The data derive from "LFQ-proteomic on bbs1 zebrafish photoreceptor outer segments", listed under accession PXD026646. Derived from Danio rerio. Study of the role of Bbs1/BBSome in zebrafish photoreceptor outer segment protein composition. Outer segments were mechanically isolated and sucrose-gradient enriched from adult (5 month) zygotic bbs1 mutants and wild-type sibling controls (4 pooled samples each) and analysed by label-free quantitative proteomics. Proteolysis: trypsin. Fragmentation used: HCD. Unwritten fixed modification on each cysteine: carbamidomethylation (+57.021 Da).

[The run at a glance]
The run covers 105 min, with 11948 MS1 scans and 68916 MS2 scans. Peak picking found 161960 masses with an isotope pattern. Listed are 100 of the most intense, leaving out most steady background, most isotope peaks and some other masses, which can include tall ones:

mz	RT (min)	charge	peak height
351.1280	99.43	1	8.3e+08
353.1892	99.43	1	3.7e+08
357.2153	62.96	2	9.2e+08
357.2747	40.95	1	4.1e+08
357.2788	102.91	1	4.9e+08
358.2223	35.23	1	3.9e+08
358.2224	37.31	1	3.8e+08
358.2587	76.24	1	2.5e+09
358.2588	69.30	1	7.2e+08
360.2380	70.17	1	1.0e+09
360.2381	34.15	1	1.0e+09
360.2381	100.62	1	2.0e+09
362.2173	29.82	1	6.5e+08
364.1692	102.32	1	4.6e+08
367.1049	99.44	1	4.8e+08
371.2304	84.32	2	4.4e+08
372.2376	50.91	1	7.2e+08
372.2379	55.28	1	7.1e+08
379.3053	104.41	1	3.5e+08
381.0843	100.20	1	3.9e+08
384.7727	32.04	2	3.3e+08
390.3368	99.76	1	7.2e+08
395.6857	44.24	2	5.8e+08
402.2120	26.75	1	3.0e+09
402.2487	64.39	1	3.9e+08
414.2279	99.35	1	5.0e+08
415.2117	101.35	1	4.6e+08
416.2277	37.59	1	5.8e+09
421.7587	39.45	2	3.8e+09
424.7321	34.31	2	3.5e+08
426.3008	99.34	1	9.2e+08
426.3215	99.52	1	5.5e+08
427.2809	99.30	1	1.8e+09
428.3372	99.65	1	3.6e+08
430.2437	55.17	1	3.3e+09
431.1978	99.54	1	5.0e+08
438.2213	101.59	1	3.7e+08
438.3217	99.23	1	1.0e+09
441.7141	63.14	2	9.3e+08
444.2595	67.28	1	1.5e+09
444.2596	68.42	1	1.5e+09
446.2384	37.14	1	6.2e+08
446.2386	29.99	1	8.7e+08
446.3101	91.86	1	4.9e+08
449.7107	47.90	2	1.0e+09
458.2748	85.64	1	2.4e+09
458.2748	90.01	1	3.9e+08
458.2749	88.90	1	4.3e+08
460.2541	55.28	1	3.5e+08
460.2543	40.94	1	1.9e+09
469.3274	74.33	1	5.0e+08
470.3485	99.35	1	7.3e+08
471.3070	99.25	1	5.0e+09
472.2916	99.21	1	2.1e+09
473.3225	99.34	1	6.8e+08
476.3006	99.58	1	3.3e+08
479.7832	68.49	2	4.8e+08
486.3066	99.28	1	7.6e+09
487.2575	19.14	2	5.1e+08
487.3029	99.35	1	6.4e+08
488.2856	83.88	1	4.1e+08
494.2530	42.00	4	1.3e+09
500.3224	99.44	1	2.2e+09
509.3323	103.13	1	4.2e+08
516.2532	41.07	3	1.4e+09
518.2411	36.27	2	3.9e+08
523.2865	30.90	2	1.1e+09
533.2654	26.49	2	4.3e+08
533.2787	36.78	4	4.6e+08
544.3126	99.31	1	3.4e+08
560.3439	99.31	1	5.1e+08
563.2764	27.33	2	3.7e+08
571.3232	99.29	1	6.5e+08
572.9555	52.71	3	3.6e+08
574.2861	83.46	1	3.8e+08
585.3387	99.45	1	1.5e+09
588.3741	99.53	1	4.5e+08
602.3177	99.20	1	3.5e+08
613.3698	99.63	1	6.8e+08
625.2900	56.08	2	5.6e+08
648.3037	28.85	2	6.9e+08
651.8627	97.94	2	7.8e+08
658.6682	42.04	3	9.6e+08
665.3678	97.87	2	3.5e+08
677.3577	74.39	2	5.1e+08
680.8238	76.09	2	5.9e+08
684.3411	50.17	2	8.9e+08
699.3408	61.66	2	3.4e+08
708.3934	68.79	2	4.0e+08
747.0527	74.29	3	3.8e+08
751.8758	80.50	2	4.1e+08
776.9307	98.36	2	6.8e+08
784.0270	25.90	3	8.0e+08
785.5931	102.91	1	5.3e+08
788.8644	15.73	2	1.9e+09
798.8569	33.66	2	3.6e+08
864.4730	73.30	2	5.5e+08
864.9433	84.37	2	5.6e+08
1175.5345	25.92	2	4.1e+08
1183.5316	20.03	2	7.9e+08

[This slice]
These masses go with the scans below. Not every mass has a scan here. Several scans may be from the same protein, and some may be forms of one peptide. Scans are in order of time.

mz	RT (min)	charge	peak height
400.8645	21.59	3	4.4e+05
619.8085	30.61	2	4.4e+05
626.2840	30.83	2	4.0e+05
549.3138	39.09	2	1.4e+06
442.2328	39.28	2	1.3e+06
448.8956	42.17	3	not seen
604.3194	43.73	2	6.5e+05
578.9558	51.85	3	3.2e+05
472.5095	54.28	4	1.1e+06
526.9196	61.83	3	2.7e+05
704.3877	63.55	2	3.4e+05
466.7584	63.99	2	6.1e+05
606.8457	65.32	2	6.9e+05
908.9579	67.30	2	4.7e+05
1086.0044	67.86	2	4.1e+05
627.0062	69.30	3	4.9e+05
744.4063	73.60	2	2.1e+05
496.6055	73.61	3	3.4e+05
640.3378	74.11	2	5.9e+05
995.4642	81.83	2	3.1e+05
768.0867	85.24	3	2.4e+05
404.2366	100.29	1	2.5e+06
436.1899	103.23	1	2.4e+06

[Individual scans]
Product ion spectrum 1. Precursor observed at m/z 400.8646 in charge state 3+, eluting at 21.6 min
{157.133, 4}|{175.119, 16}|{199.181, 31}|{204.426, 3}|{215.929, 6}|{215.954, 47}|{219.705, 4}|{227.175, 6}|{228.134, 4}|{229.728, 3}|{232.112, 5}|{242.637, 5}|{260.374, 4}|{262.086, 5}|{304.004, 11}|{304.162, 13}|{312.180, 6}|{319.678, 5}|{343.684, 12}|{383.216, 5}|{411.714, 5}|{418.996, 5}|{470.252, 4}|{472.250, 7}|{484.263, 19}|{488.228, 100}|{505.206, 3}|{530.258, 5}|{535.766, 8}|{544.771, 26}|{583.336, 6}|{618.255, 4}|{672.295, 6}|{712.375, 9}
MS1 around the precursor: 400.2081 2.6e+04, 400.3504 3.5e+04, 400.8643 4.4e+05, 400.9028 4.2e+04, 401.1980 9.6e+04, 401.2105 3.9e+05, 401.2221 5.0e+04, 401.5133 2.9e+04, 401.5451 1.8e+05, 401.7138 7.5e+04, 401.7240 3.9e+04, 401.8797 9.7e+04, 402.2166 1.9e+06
Peak labels: 175.119: y1; 312.180: y2; 383.216: y3; 484.263: y4; 242.637: y4++; 583.336: y5; 712.375: y6; 470.252: y8++; 262.086: b2; 618.255: b5; 411.714: y7-H2O++
Assignment: TCVQEVTAHR (confidence 99%)
Source protein: Striatin-3 isoform X1 (strn3, A0A8M2B571)

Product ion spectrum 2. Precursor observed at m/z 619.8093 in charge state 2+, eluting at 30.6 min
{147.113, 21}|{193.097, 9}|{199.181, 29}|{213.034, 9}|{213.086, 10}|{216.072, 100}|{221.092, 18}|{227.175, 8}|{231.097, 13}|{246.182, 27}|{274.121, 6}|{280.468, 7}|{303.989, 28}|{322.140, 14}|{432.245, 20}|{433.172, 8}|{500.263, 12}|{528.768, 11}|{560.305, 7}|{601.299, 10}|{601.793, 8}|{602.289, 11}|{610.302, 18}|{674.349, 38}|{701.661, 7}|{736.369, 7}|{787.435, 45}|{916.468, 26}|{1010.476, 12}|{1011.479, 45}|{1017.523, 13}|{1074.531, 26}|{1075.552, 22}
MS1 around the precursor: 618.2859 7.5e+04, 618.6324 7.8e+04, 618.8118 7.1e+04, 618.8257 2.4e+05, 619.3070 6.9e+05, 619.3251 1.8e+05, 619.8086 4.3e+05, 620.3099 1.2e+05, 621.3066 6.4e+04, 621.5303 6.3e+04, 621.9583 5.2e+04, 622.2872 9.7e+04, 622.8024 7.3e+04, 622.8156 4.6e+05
Peak labels: 147.113: y1; 246.182: y2; 432.245: y4; 560.305: y5; 674.349: y6; 787.435: y7; 916.468: y8; 1017.523: y9; 221.092: b2; 322.140: b3; 500.263: y9-H2O++; 528.768: y10-H2O++; 433.172: b4-H2O; 193.097: a2; 610.302: p-H2O++; 213.086: internal TE-H2O; 231.097: internal TE
Assignment: YGTELNQGEVK picked at isotope +1 (confidence 99%)
Source protein: Striatin-3 isoform X1 (strn3, A0A8M2B571)

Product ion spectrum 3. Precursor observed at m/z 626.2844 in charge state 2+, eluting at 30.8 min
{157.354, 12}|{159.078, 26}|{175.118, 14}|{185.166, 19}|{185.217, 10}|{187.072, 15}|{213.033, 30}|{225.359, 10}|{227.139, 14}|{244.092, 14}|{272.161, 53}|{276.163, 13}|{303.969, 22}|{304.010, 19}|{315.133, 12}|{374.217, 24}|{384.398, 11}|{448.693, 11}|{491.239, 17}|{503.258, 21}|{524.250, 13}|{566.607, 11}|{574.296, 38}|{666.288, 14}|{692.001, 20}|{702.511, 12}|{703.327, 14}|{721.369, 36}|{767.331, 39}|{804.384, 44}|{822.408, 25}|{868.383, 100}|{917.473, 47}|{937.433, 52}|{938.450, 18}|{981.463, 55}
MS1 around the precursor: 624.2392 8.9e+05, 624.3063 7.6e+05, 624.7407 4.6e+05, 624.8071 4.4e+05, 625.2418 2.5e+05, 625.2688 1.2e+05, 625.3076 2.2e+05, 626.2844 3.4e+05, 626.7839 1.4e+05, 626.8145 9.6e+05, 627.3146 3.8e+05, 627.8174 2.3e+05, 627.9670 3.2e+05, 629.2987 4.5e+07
Peak labels: 175.118: y1; 374.217: y3; 503.258: y4; 574.296: y5; 721.369: y6; 822.408: y7; 937.433: y8; 187.072: b2; 315.133: b3; 524.250: y9-H2O++; 159.078: a2
Assignment: DAQDTFAEAQR (confidence 99%)
Source protein: Mitochondrial disaggregase (clpb, A0A8M3AT32)

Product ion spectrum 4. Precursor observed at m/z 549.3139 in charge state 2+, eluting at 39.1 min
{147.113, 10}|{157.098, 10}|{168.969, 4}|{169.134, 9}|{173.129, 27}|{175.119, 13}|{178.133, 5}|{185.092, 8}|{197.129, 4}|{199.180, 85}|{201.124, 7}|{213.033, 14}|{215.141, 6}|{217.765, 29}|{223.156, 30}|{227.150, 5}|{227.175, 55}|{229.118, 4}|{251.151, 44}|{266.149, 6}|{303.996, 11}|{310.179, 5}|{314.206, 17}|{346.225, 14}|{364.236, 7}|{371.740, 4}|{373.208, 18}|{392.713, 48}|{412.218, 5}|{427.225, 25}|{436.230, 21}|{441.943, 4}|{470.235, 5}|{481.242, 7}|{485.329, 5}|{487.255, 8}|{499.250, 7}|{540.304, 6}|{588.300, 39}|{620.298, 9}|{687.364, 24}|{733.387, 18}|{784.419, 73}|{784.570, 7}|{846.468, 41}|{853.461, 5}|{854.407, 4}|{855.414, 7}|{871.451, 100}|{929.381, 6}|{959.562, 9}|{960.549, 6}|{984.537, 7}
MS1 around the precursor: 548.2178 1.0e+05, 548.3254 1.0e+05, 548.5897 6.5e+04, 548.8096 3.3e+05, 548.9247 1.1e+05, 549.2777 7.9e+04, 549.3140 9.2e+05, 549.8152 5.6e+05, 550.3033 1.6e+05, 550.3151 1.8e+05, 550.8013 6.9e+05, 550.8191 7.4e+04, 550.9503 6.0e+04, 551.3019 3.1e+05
Peak labels: 147.113: y1; 373.208: y3; 487.255: y4; 588.300: y5; 687.364: y6; 784.419: y7; 392.713: y7++; 871.451: y8; 436.230: y8++; 984.537: y9; 227.175: b2; 314.206: b3; 427.225: y8-H2O++; 199.180: a2; 540.304: p-H2O++; 157.098: internal SP-CO; 169.134: internal PV-CO; 173.129: internal LS-CO; 185.092: internal SP; 197.129: internal PV; 201.124: internal LS; 412.218: internal PVTN
Assignment: LLSPVTNPEK (confidence 99%)
Source protein: Fumarylacetoacetate hydrolase domain-containing protein 2A isoform X1 (fahd2a, A0A8M9QDP1)
Probably co-isolated: HLIIGVSSDR, charge 2, m/z 548.81; its peaks: 175.119: y1; 251.151: b2; 364.236: b3; 620.298: y6; 733.387: y7; 846.468: y8

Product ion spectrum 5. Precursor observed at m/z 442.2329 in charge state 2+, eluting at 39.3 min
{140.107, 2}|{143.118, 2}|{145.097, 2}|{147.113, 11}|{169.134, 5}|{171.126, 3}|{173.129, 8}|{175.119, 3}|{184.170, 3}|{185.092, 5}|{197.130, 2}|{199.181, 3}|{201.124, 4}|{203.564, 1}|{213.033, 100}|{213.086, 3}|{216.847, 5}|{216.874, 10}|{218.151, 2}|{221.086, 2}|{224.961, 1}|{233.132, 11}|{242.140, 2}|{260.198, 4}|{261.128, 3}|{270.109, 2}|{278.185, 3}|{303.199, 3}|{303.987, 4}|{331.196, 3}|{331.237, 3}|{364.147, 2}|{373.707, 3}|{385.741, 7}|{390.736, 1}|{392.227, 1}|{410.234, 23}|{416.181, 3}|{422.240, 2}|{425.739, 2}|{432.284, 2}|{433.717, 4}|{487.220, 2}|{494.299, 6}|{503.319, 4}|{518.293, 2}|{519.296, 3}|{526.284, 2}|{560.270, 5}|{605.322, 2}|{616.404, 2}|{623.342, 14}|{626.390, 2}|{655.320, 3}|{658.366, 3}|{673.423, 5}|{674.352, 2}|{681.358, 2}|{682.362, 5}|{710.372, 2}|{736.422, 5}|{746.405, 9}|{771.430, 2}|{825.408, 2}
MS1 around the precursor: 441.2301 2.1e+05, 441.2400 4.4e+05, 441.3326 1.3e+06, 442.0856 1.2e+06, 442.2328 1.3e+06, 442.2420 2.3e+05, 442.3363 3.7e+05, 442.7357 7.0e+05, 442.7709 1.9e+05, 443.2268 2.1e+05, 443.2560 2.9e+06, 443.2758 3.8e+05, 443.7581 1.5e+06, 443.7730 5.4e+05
Peak labels: 147.113: y1; 260.198: y2; 331.237: y3; 494.299: y4; 623.342: y5; 736.422: y6; 261.128: b2; 197.130: b2-CH4SO; 560.270: b5-CH4SO; 233.132: a2; 410.234: p-CH4SO++; 433.717: p-NH3++
Assignment: M[Oxidation]LEYALK (confidence 99%)
Source protein: Striatin-3 isoform X1 (strn3, A0A8M2B571)

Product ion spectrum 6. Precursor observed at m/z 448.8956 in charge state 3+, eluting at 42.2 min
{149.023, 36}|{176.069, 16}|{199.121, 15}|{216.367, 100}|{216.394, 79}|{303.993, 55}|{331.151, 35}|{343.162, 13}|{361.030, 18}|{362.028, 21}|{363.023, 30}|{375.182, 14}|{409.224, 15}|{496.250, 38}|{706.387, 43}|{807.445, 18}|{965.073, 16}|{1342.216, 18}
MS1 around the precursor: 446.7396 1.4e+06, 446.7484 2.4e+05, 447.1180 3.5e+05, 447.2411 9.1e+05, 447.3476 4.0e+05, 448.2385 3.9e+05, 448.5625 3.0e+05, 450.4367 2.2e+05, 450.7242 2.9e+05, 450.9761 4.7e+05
Peak labels: 409.224: y3; 496.250: y4; 706.387: y6; 807.445: y7; 343.162: b3
Assignment: NDLGHTPLSYAR picked at isotope +1 (confidence 90%)
Source protein: Mitochondrial disaggregase (clpb, A0A8M3AT32)

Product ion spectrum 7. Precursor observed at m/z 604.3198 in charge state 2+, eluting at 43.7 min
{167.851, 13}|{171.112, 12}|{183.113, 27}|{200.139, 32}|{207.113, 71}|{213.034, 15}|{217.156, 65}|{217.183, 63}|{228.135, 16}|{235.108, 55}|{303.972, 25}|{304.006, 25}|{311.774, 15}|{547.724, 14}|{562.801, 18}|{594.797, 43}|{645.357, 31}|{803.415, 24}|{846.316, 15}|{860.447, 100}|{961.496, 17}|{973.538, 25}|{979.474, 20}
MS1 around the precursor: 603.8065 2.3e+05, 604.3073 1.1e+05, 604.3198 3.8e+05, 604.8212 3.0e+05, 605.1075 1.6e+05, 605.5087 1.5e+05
Peak labels: 645.357: y7; 860.447: y10; 973.538: y11; 235.108: b2; 200.139: y2-H2O; 207.113: a2; 171.112: internal IG
Assignment: AYIGSAGADALAK (confidence 90%)
Source protein: Striatin-3 isoform X1 (strn3, A0A8M2B571)

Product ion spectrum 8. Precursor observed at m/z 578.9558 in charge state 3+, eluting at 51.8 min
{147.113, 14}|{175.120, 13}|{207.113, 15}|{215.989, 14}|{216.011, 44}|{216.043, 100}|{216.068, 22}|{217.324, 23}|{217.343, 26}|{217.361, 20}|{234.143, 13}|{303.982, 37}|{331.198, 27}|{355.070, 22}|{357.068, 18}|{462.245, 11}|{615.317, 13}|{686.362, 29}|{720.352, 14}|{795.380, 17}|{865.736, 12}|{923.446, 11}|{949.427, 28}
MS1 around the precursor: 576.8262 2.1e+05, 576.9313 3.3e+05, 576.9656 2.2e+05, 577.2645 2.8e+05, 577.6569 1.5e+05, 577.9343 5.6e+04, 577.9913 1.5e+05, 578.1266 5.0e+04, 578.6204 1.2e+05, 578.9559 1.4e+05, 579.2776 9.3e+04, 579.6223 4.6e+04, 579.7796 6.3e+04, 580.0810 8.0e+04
Peak labels: 147.113: y1; 234.143: y2; 331.198: y3; 615.317: y5; 686.362: y6; 720.352: b6; 949.427: b8
Assignment: KFDESINDVAFHPSK picked at isotope +1 (confidence 99%)
Source protein: a variant or close relative of Striatin-3 isoform X1 (strn3, A0A8M2B571)

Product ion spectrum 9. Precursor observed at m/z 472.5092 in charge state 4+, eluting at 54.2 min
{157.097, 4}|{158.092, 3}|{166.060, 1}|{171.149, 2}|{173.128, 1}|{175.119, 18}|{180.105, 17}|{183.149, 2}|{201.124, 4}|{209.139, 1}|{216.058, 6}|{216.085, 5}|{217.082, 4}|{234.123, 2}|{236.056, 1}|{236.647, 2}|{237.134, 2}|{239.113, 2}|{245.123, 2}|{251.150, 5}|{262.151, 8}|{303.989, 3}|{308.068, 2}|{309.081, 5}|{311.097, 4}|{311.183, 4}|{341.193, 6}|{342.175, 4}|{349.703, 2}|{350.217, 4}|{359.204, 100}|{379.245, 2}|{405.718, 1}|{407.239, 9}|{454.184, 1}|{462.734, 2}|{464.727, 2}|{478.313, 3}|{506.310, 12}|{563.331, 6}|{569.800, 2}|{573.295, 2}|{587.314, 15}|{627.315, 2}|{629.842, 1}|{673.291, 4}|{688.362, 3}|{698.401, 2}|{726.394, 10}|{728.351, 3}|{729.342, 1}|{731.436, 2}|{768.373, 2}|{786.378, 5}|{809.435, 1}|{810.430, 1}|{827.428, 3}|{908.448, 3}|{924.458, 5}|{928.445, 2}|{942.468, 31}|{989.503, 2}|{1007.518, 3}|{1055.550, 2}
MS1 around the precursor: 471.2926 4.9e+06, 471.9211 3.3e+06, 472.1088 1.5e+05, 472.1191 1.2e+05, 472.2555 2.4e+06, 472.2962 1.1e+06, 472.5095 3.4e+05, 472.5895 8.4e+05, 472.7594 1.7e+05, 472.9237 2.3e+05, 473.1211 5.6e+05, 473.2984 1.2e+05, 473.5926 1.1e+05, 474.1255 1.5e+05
Peak labels: -
Assignment: unidentified

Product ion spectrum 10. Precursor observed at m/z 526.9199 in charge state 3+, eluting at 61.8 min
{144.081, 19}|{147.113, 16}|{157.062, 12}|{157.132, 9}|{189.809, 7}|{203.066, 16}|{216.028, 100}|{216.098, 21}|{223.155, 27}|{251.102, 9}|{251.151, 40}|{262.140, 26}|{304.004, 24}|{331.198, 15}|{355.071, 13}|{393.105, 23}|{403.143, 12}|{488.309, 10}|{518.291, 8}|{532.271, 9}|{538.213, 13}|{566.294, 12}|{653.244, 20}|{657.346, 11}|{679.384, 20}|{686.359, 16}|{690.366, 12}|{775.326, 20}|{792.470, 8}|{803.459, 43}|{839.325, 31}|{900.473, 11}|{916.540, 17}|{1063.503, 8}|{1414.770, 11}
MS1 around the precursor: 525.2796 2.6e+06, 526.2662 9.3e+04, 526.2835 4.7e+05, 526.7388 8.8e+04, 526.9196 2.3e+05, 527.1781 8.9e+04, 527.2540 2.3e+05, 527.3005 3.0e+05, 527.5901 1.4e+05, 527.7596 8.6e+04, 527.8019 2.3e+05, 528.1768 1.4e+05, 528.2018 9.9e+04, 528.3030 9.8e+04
Peak labels: 147.113: y1; 331.198: y3; 686.359: y6; 900.473: y8; 1063.503: y9; 532.271: y9++; 203.066: b2; 403.143: b4
Assignment: SDEAIYDVAFHPSK (confidence 99%)
Source protein: Striatin-3 isoform X1 (strn3, A0A8M2B571)

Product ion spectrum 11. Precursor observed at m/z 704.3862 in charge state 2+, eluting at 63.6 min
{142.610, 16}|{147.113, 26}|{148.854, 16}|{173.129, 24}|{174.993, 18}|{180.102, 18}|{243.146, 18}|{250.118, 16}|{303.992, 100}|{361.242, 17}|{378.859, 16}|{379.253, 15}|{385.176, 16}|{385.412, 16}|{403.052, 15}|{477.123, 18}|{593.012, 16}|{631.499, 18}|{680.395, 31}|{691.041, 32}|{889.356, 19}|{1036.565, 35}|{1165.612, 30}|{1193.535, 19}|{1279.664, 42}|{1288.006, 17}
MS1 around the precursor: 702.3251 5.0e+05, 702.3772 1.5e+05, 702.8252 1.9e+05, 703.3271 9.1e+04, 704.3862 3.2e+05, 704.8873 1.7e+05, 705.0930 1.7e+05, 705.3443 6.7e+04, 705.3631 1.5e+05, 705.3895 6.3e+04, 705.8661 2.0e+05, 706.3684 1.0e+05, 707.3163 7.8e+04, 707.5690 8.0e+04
Peak labels: 147.113: y1; 361.242: y3; 680.395: y6; 1036.565: y9; 1165.612: y10; 1279.664: y11; 243.146: b2
Assignment: KNEAWVGVYTLK (confidence 99%)
Source protein: Mammalian ependymin-related protein 1 (epdr1, Q6DH25)

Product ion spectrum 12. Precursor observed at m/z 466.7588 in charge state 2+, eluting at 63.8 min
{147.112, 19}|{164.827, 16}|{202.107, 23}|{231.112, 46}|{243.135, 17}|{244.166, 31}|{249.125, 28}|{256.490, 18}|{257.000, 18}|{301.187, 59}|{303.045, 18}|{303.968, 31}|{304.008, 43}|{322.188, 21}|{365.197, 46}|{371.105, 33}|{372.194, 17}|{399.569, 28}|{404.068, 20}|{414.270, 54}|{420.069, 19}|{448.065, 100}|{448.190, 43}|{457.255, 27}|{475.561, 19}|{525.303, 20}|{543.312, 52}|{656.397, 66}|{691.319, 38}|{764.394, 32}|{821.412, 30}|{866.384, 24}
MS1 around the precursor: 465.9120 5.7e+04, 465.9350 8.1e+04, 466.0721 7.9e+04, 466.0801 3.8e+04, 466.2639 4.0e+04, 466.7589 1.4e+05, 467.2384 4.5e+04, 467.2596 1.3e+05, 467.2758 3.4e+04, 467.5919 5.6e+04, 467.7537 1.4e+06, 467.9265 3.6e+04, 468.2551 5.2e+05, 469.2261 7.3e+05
Peak labels: 147.112: y1; 244.166: y2; 301.187: y3; 414.270: y4; 543.312: y5; 656.397: y6; 525.303: y5-H2O; 372.194: b3-H2O; 249.125: a2
Assignment: EFLELGPK (confidence 99%)
Source protein: Fumarylacetoacetate hydrolase domain-containing protein 2A isoform X1 (fahd2a, A0A8M9QDP1)

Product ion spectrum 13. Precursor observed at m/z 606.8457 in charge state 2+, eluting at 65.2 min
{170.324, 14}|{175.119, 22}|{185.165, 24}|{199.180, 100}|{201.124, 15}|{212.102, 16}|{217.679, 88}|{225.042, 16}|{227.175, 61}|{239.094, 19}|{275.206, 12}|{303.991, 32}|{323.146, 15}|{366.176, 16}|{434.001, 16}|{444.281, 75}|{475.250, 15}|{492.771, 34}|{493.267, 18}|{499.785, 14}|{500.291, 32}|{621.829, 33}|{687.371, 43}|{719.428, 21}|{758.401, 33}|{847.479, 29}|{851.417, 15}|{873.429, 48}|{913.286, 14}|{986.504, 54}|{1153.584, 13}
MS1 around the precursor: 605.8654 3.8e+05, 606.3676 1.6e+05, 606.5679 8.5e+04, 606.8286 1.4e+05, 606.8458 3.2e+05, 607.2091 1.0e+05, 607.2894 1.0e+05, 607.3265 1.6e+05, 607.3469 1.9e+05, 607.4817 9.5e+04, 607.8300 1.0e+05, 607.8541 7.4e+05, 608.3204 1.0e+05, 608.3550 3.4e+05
Peak labels: 444.281: y4; 687.371: y7; 758.401: y8; 873.429: y9; 986.504: y10; 227.175: b2; 199.180: a2; 201.124: internal SL
Assignment: LLLDAGADPSLK (confidence 90%)
Source protein: Mitochondrial disaggregase (clpb, A0A8M3AT32)

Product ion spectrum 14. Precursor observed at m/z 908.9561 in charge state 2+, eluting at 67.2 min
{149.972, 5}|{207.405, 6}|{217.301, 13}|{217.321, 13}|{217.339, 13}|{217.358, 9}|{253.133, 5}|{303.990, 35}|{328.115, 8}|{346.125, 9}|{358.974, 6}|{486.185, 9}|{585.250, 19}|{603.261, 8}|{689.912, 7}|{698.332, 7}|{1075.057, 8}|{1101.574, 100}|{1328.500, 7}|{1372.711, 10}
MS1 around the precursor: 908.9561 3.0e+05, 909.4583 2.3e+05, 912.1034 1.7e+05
Peak labels: 1101.574: y9; 1372.711: y12; 346.125: b3; 603.261: b6; 328.115: b3-H2O; 585.250: b6-H2O; 698.332: b7-H2O
Assignment: DTEVSAIPQNSQLTWK (confidence 90%)
Source protein: Striatin-3 isoform X1 (strn3, A0A8M2B571)

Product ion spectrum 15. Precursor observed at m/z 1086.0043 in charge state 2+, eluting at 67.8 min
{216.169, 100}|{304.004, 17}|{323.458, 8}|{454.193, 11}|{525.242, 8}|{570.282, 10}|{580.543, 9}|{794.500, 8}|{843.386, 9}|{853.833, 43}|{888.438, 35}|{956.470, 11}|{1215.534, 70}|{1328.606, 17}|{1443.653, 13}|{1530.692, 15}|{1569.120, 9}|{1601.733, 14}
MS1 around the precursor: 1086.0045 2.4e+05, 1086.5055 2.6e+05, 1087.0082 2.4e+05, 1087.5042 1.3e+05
Peak labels: 888.438: y8; 1215.534: y11; 1328.606: y12; 1443.653: y13; 1530.692: y14; 1601.733: y15; 570.282: b6; 843.386: b9; 956.470: b10
Assignment: VGNEGLASDLPDDPDTEDALK (confidence 90%)
Source protein: Striatin-3 isoform X1 (strn3, A0A8M2B571)

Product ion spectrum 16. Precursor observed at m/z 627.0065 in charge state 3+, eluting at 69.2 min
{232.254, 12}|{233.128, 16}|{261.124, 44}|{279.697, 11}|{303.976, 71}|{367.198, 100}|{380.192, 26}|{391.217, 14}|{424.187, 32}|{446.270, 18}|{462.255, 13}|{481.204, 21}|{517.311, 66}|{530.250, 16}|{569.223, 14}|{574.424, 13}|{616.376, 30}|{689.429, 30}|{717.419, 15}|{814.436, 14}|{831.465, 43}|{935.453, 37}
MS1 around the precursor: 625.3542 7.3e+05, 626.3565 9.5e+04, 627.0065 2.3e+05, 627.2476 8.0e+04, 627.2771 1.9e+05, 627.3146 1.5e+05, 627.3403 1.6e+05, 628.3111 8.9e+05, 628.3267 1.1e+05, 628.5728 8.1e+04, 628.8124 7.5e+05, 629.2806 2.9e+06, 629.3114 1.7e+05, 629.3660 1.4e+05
Peak labels: 446.270: y4; 517.311: y5; 616.376: y6; 717.419: y7; 831.465: y8; 380.192: b3; 935.453: b9; 814.436: y8-NH3
Assignment: EHIIGQEGAINTVASAIR (confidence 90%)
Source protein: Mitochondrial disaggregase (clpb, A0A8M3AT32)

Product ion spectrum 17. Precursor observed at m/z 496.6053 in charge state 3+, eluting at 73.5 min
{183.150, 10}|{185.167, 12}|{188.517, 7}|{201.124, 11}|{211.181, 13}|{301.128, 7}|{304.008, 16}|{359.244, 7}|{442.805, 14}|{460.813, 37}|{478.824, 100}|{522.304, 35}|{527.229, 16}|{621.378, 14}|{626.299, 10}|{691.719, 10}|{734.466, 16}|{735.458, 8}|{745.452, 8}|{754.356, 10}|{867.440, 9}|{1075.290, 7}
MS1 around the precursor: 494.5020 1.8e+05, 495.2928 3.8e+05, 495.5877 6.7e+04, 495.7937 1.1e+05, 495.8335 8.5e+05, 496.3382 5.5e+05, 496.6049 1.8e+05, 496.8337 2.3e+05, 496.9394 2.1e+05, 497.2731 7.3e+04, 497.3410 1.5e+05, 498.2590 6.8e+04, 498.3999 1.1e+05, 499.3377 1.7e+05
Peak labels: 359.244: y3; 522.304: y4; 621.378: y5; 734.466: y6; 301.128: b2; 527.229: b4; 626.299: b5; 754.356: b6; 867.440: b7
Assignment: HYPEVQLVYAIR (confidence 99%)
Source protein: RNA helicase (ddx19b, Q7ZU28)

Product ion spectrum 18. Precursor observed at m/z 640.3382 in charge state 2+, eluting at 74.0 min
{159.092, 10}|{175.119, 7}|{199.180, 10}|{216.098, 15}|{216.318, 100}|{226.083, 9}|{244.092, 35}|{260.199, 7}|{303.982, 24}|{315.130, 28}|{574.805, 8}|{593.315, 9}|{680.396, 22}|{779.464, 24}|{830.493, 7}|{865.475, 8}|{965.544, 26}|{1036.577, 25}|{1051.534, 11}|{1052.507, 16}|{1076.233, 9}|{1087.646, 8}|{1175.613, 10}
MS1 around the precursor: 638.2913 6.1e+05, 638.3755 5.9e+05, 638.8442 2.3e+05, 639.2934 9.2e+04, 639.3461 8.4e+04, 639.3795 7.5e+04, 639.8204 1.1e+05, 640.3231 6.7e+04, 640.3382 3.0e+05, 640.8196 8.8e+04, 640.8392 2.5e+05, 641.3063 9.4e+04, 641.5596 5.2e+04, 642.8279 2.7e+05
Peak labels: 260.199: y2; 680.396: y6; 779.464: y7; 965.544: y8; 1036.577: y9; 244.092: b2; 315.130: b3; 574.805: y10-NH3++; 226.083: b2-H2O; 216.098: a2; 159.092: imm(W)
Assignment: NEAWVGVYTLK (confidence 99%)
Source protein: Mammalian ependymin-related protein 1 (epdr1, Q6DH25)

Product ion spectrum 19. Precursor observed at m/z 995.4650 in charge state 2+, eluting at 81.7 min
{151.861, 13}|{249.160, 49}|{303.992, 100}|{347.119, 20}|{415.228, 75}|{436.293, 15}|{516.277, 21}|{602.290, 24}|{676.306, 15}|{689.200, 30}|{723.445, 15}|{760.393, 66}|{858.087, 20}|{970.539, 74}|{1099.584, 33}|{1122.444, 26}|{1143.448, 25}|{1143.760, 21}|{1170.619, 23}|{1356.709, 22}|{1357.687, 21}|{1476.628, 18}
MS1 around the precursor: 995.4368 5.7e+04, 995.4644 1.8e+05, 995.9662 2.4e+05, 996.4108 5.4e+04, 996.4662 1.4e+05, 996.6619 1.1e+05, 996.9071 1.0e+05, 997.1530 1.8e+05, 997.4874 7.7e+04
Peak labels: 415.228: y5; 516.277: y6; 760.393: y8; 970.539: y10; 1099.584: y11; 1170.619: y12; 1356.709: y13; 347.119: b4
Assignment: SSGDGTEWAEPLPFTPGGGK (confidence 90%)
Source protein: Striatin-3 isoform X1 (strn3, A0A8M2B571)

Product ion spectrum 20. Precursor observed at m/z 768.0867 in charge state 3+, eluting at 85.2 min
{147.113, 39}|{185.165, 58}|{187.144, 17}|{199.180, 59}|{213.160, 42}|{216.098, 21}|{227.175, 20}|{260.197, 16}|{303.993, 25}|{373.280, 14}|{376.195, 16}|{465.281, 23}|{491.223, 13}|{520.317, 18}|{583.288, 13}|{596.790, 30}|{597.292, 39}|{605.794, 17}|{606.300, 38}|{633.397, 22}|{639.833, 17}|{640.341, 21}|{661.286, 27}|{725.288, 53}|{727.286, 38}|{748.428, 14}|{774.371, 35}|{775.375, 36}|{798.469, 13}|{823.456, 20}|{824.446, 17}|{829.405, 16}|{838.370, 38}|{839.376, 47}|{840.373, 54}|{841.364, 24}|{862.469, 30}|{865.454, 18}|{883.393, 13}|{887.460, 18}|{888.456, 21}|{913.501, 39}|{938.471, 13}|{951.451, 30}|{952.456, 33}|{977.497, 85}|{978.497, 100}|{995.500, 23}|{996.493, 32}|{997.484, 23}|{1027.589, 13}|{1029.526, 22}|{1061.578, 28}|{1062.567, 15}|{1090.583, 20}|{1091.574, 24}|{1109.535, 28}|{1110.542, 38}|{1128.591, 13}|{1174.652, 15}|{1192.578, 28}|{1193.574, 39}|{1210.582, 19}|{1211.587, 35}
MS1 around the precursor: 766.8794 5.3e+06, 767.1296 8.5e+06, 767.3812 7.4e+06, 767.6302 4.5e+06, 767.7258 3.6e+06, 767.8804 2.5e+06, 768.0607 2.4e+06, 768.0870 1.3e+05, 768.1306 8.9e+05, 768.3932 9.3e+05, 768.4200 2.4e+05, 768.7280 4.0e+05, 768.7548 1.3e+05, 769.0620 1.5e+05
Peak labels: 147.113: y1; 260.197: y2; 829.405: y7; 1029.526: y9; 1128.591: y10; 865.454: b8; 1061.578: b10; 1174.652: b11; 824.446: y15-H2O++
Assignment: ALAFHPVEPVLVTVSEDHTLK (confidence 90%)
Source protein: Striatin-3 isoform X1 (strn3, A0A8M2B571)

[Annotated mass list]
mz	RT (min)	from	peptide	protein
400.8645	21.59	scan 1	TCVQEVTAHR	strn3
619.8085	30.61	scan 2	YGTELNQGEVK picked at isotope +1	strn3
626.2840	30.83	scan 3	DAQDTFAEAQR	clpb
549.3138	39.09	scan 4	LLSPVTNPEK	fahd2a
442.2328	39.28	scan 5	M[Oxidation]LEYALK	strn3
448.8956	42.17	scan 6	NDLGHTPLSYAR picked at isotope +1	clpb
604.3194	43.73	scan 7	AYIGSAGADALAK	strn3
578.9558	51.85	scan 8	KFDESINDVAFHPSK picked at isotope +1	a variant or close relative of strn3
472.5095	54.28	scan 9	no label	-
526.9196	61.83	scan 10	SDEAIYDVAFHPSK	strn3
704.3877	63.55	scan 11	KNEAWVGVYTLK	epdr1
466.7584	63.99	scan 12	EFLELGPK	fahd2a
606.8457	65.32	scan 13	LLLDAGADPSLK	clpb
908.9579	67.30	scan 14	DTEVSAIPQNSQLTWK	strn3
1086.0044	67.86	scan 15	VGNEGLASDLPDDPDTEDALK	strn3
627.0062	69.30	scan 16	EHIIGQEGAINTVASAIR	clpb
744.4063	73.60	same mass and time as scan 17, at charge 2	HYPEVQLVYAIR	ddx19b
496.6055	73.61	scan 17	HYPEVQLVYAIR	ddx19b
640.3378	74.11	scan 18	NEAWVGVYTLK	epdr1
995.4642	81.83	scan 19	SSGDGTEWAEPLPFTPGGGK	strn3
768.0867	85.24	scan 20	ALAFHPVEPVLVTVSEDHTLK	strn3
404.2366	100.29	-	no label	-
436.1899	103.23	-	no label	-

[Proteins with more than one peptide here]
- Scans 1, 2, 5, 7, 8, 10, 14, 15, 19 and 20: 10 peptides of Striatin-3 isoform X1 (strn3, A0A8M2B571) or of its close relatives.
- Scans 3, 6, 13 and 16: 4 peptides of Mitochondrial disaggregase (clpb, A0A8M3AT32). These scans cover residues 241-264, 274-284 and 302-319 of its 655 residues.
- Scans 4 and 12: 2 peptides of Fumarylacetoacetate hydrolase domain-containing protein 2A isoform X1 (fahd2a, A0A8M9QDP1). These scans cover residues 73-80 and 103-112 of its 346 residues.
- Scans 11 and 18: 2 peptides of Mammalian ependymin-related protein 1 (epdr1, Q6DH25). These scans cover residues 143-154 of its 206 residues.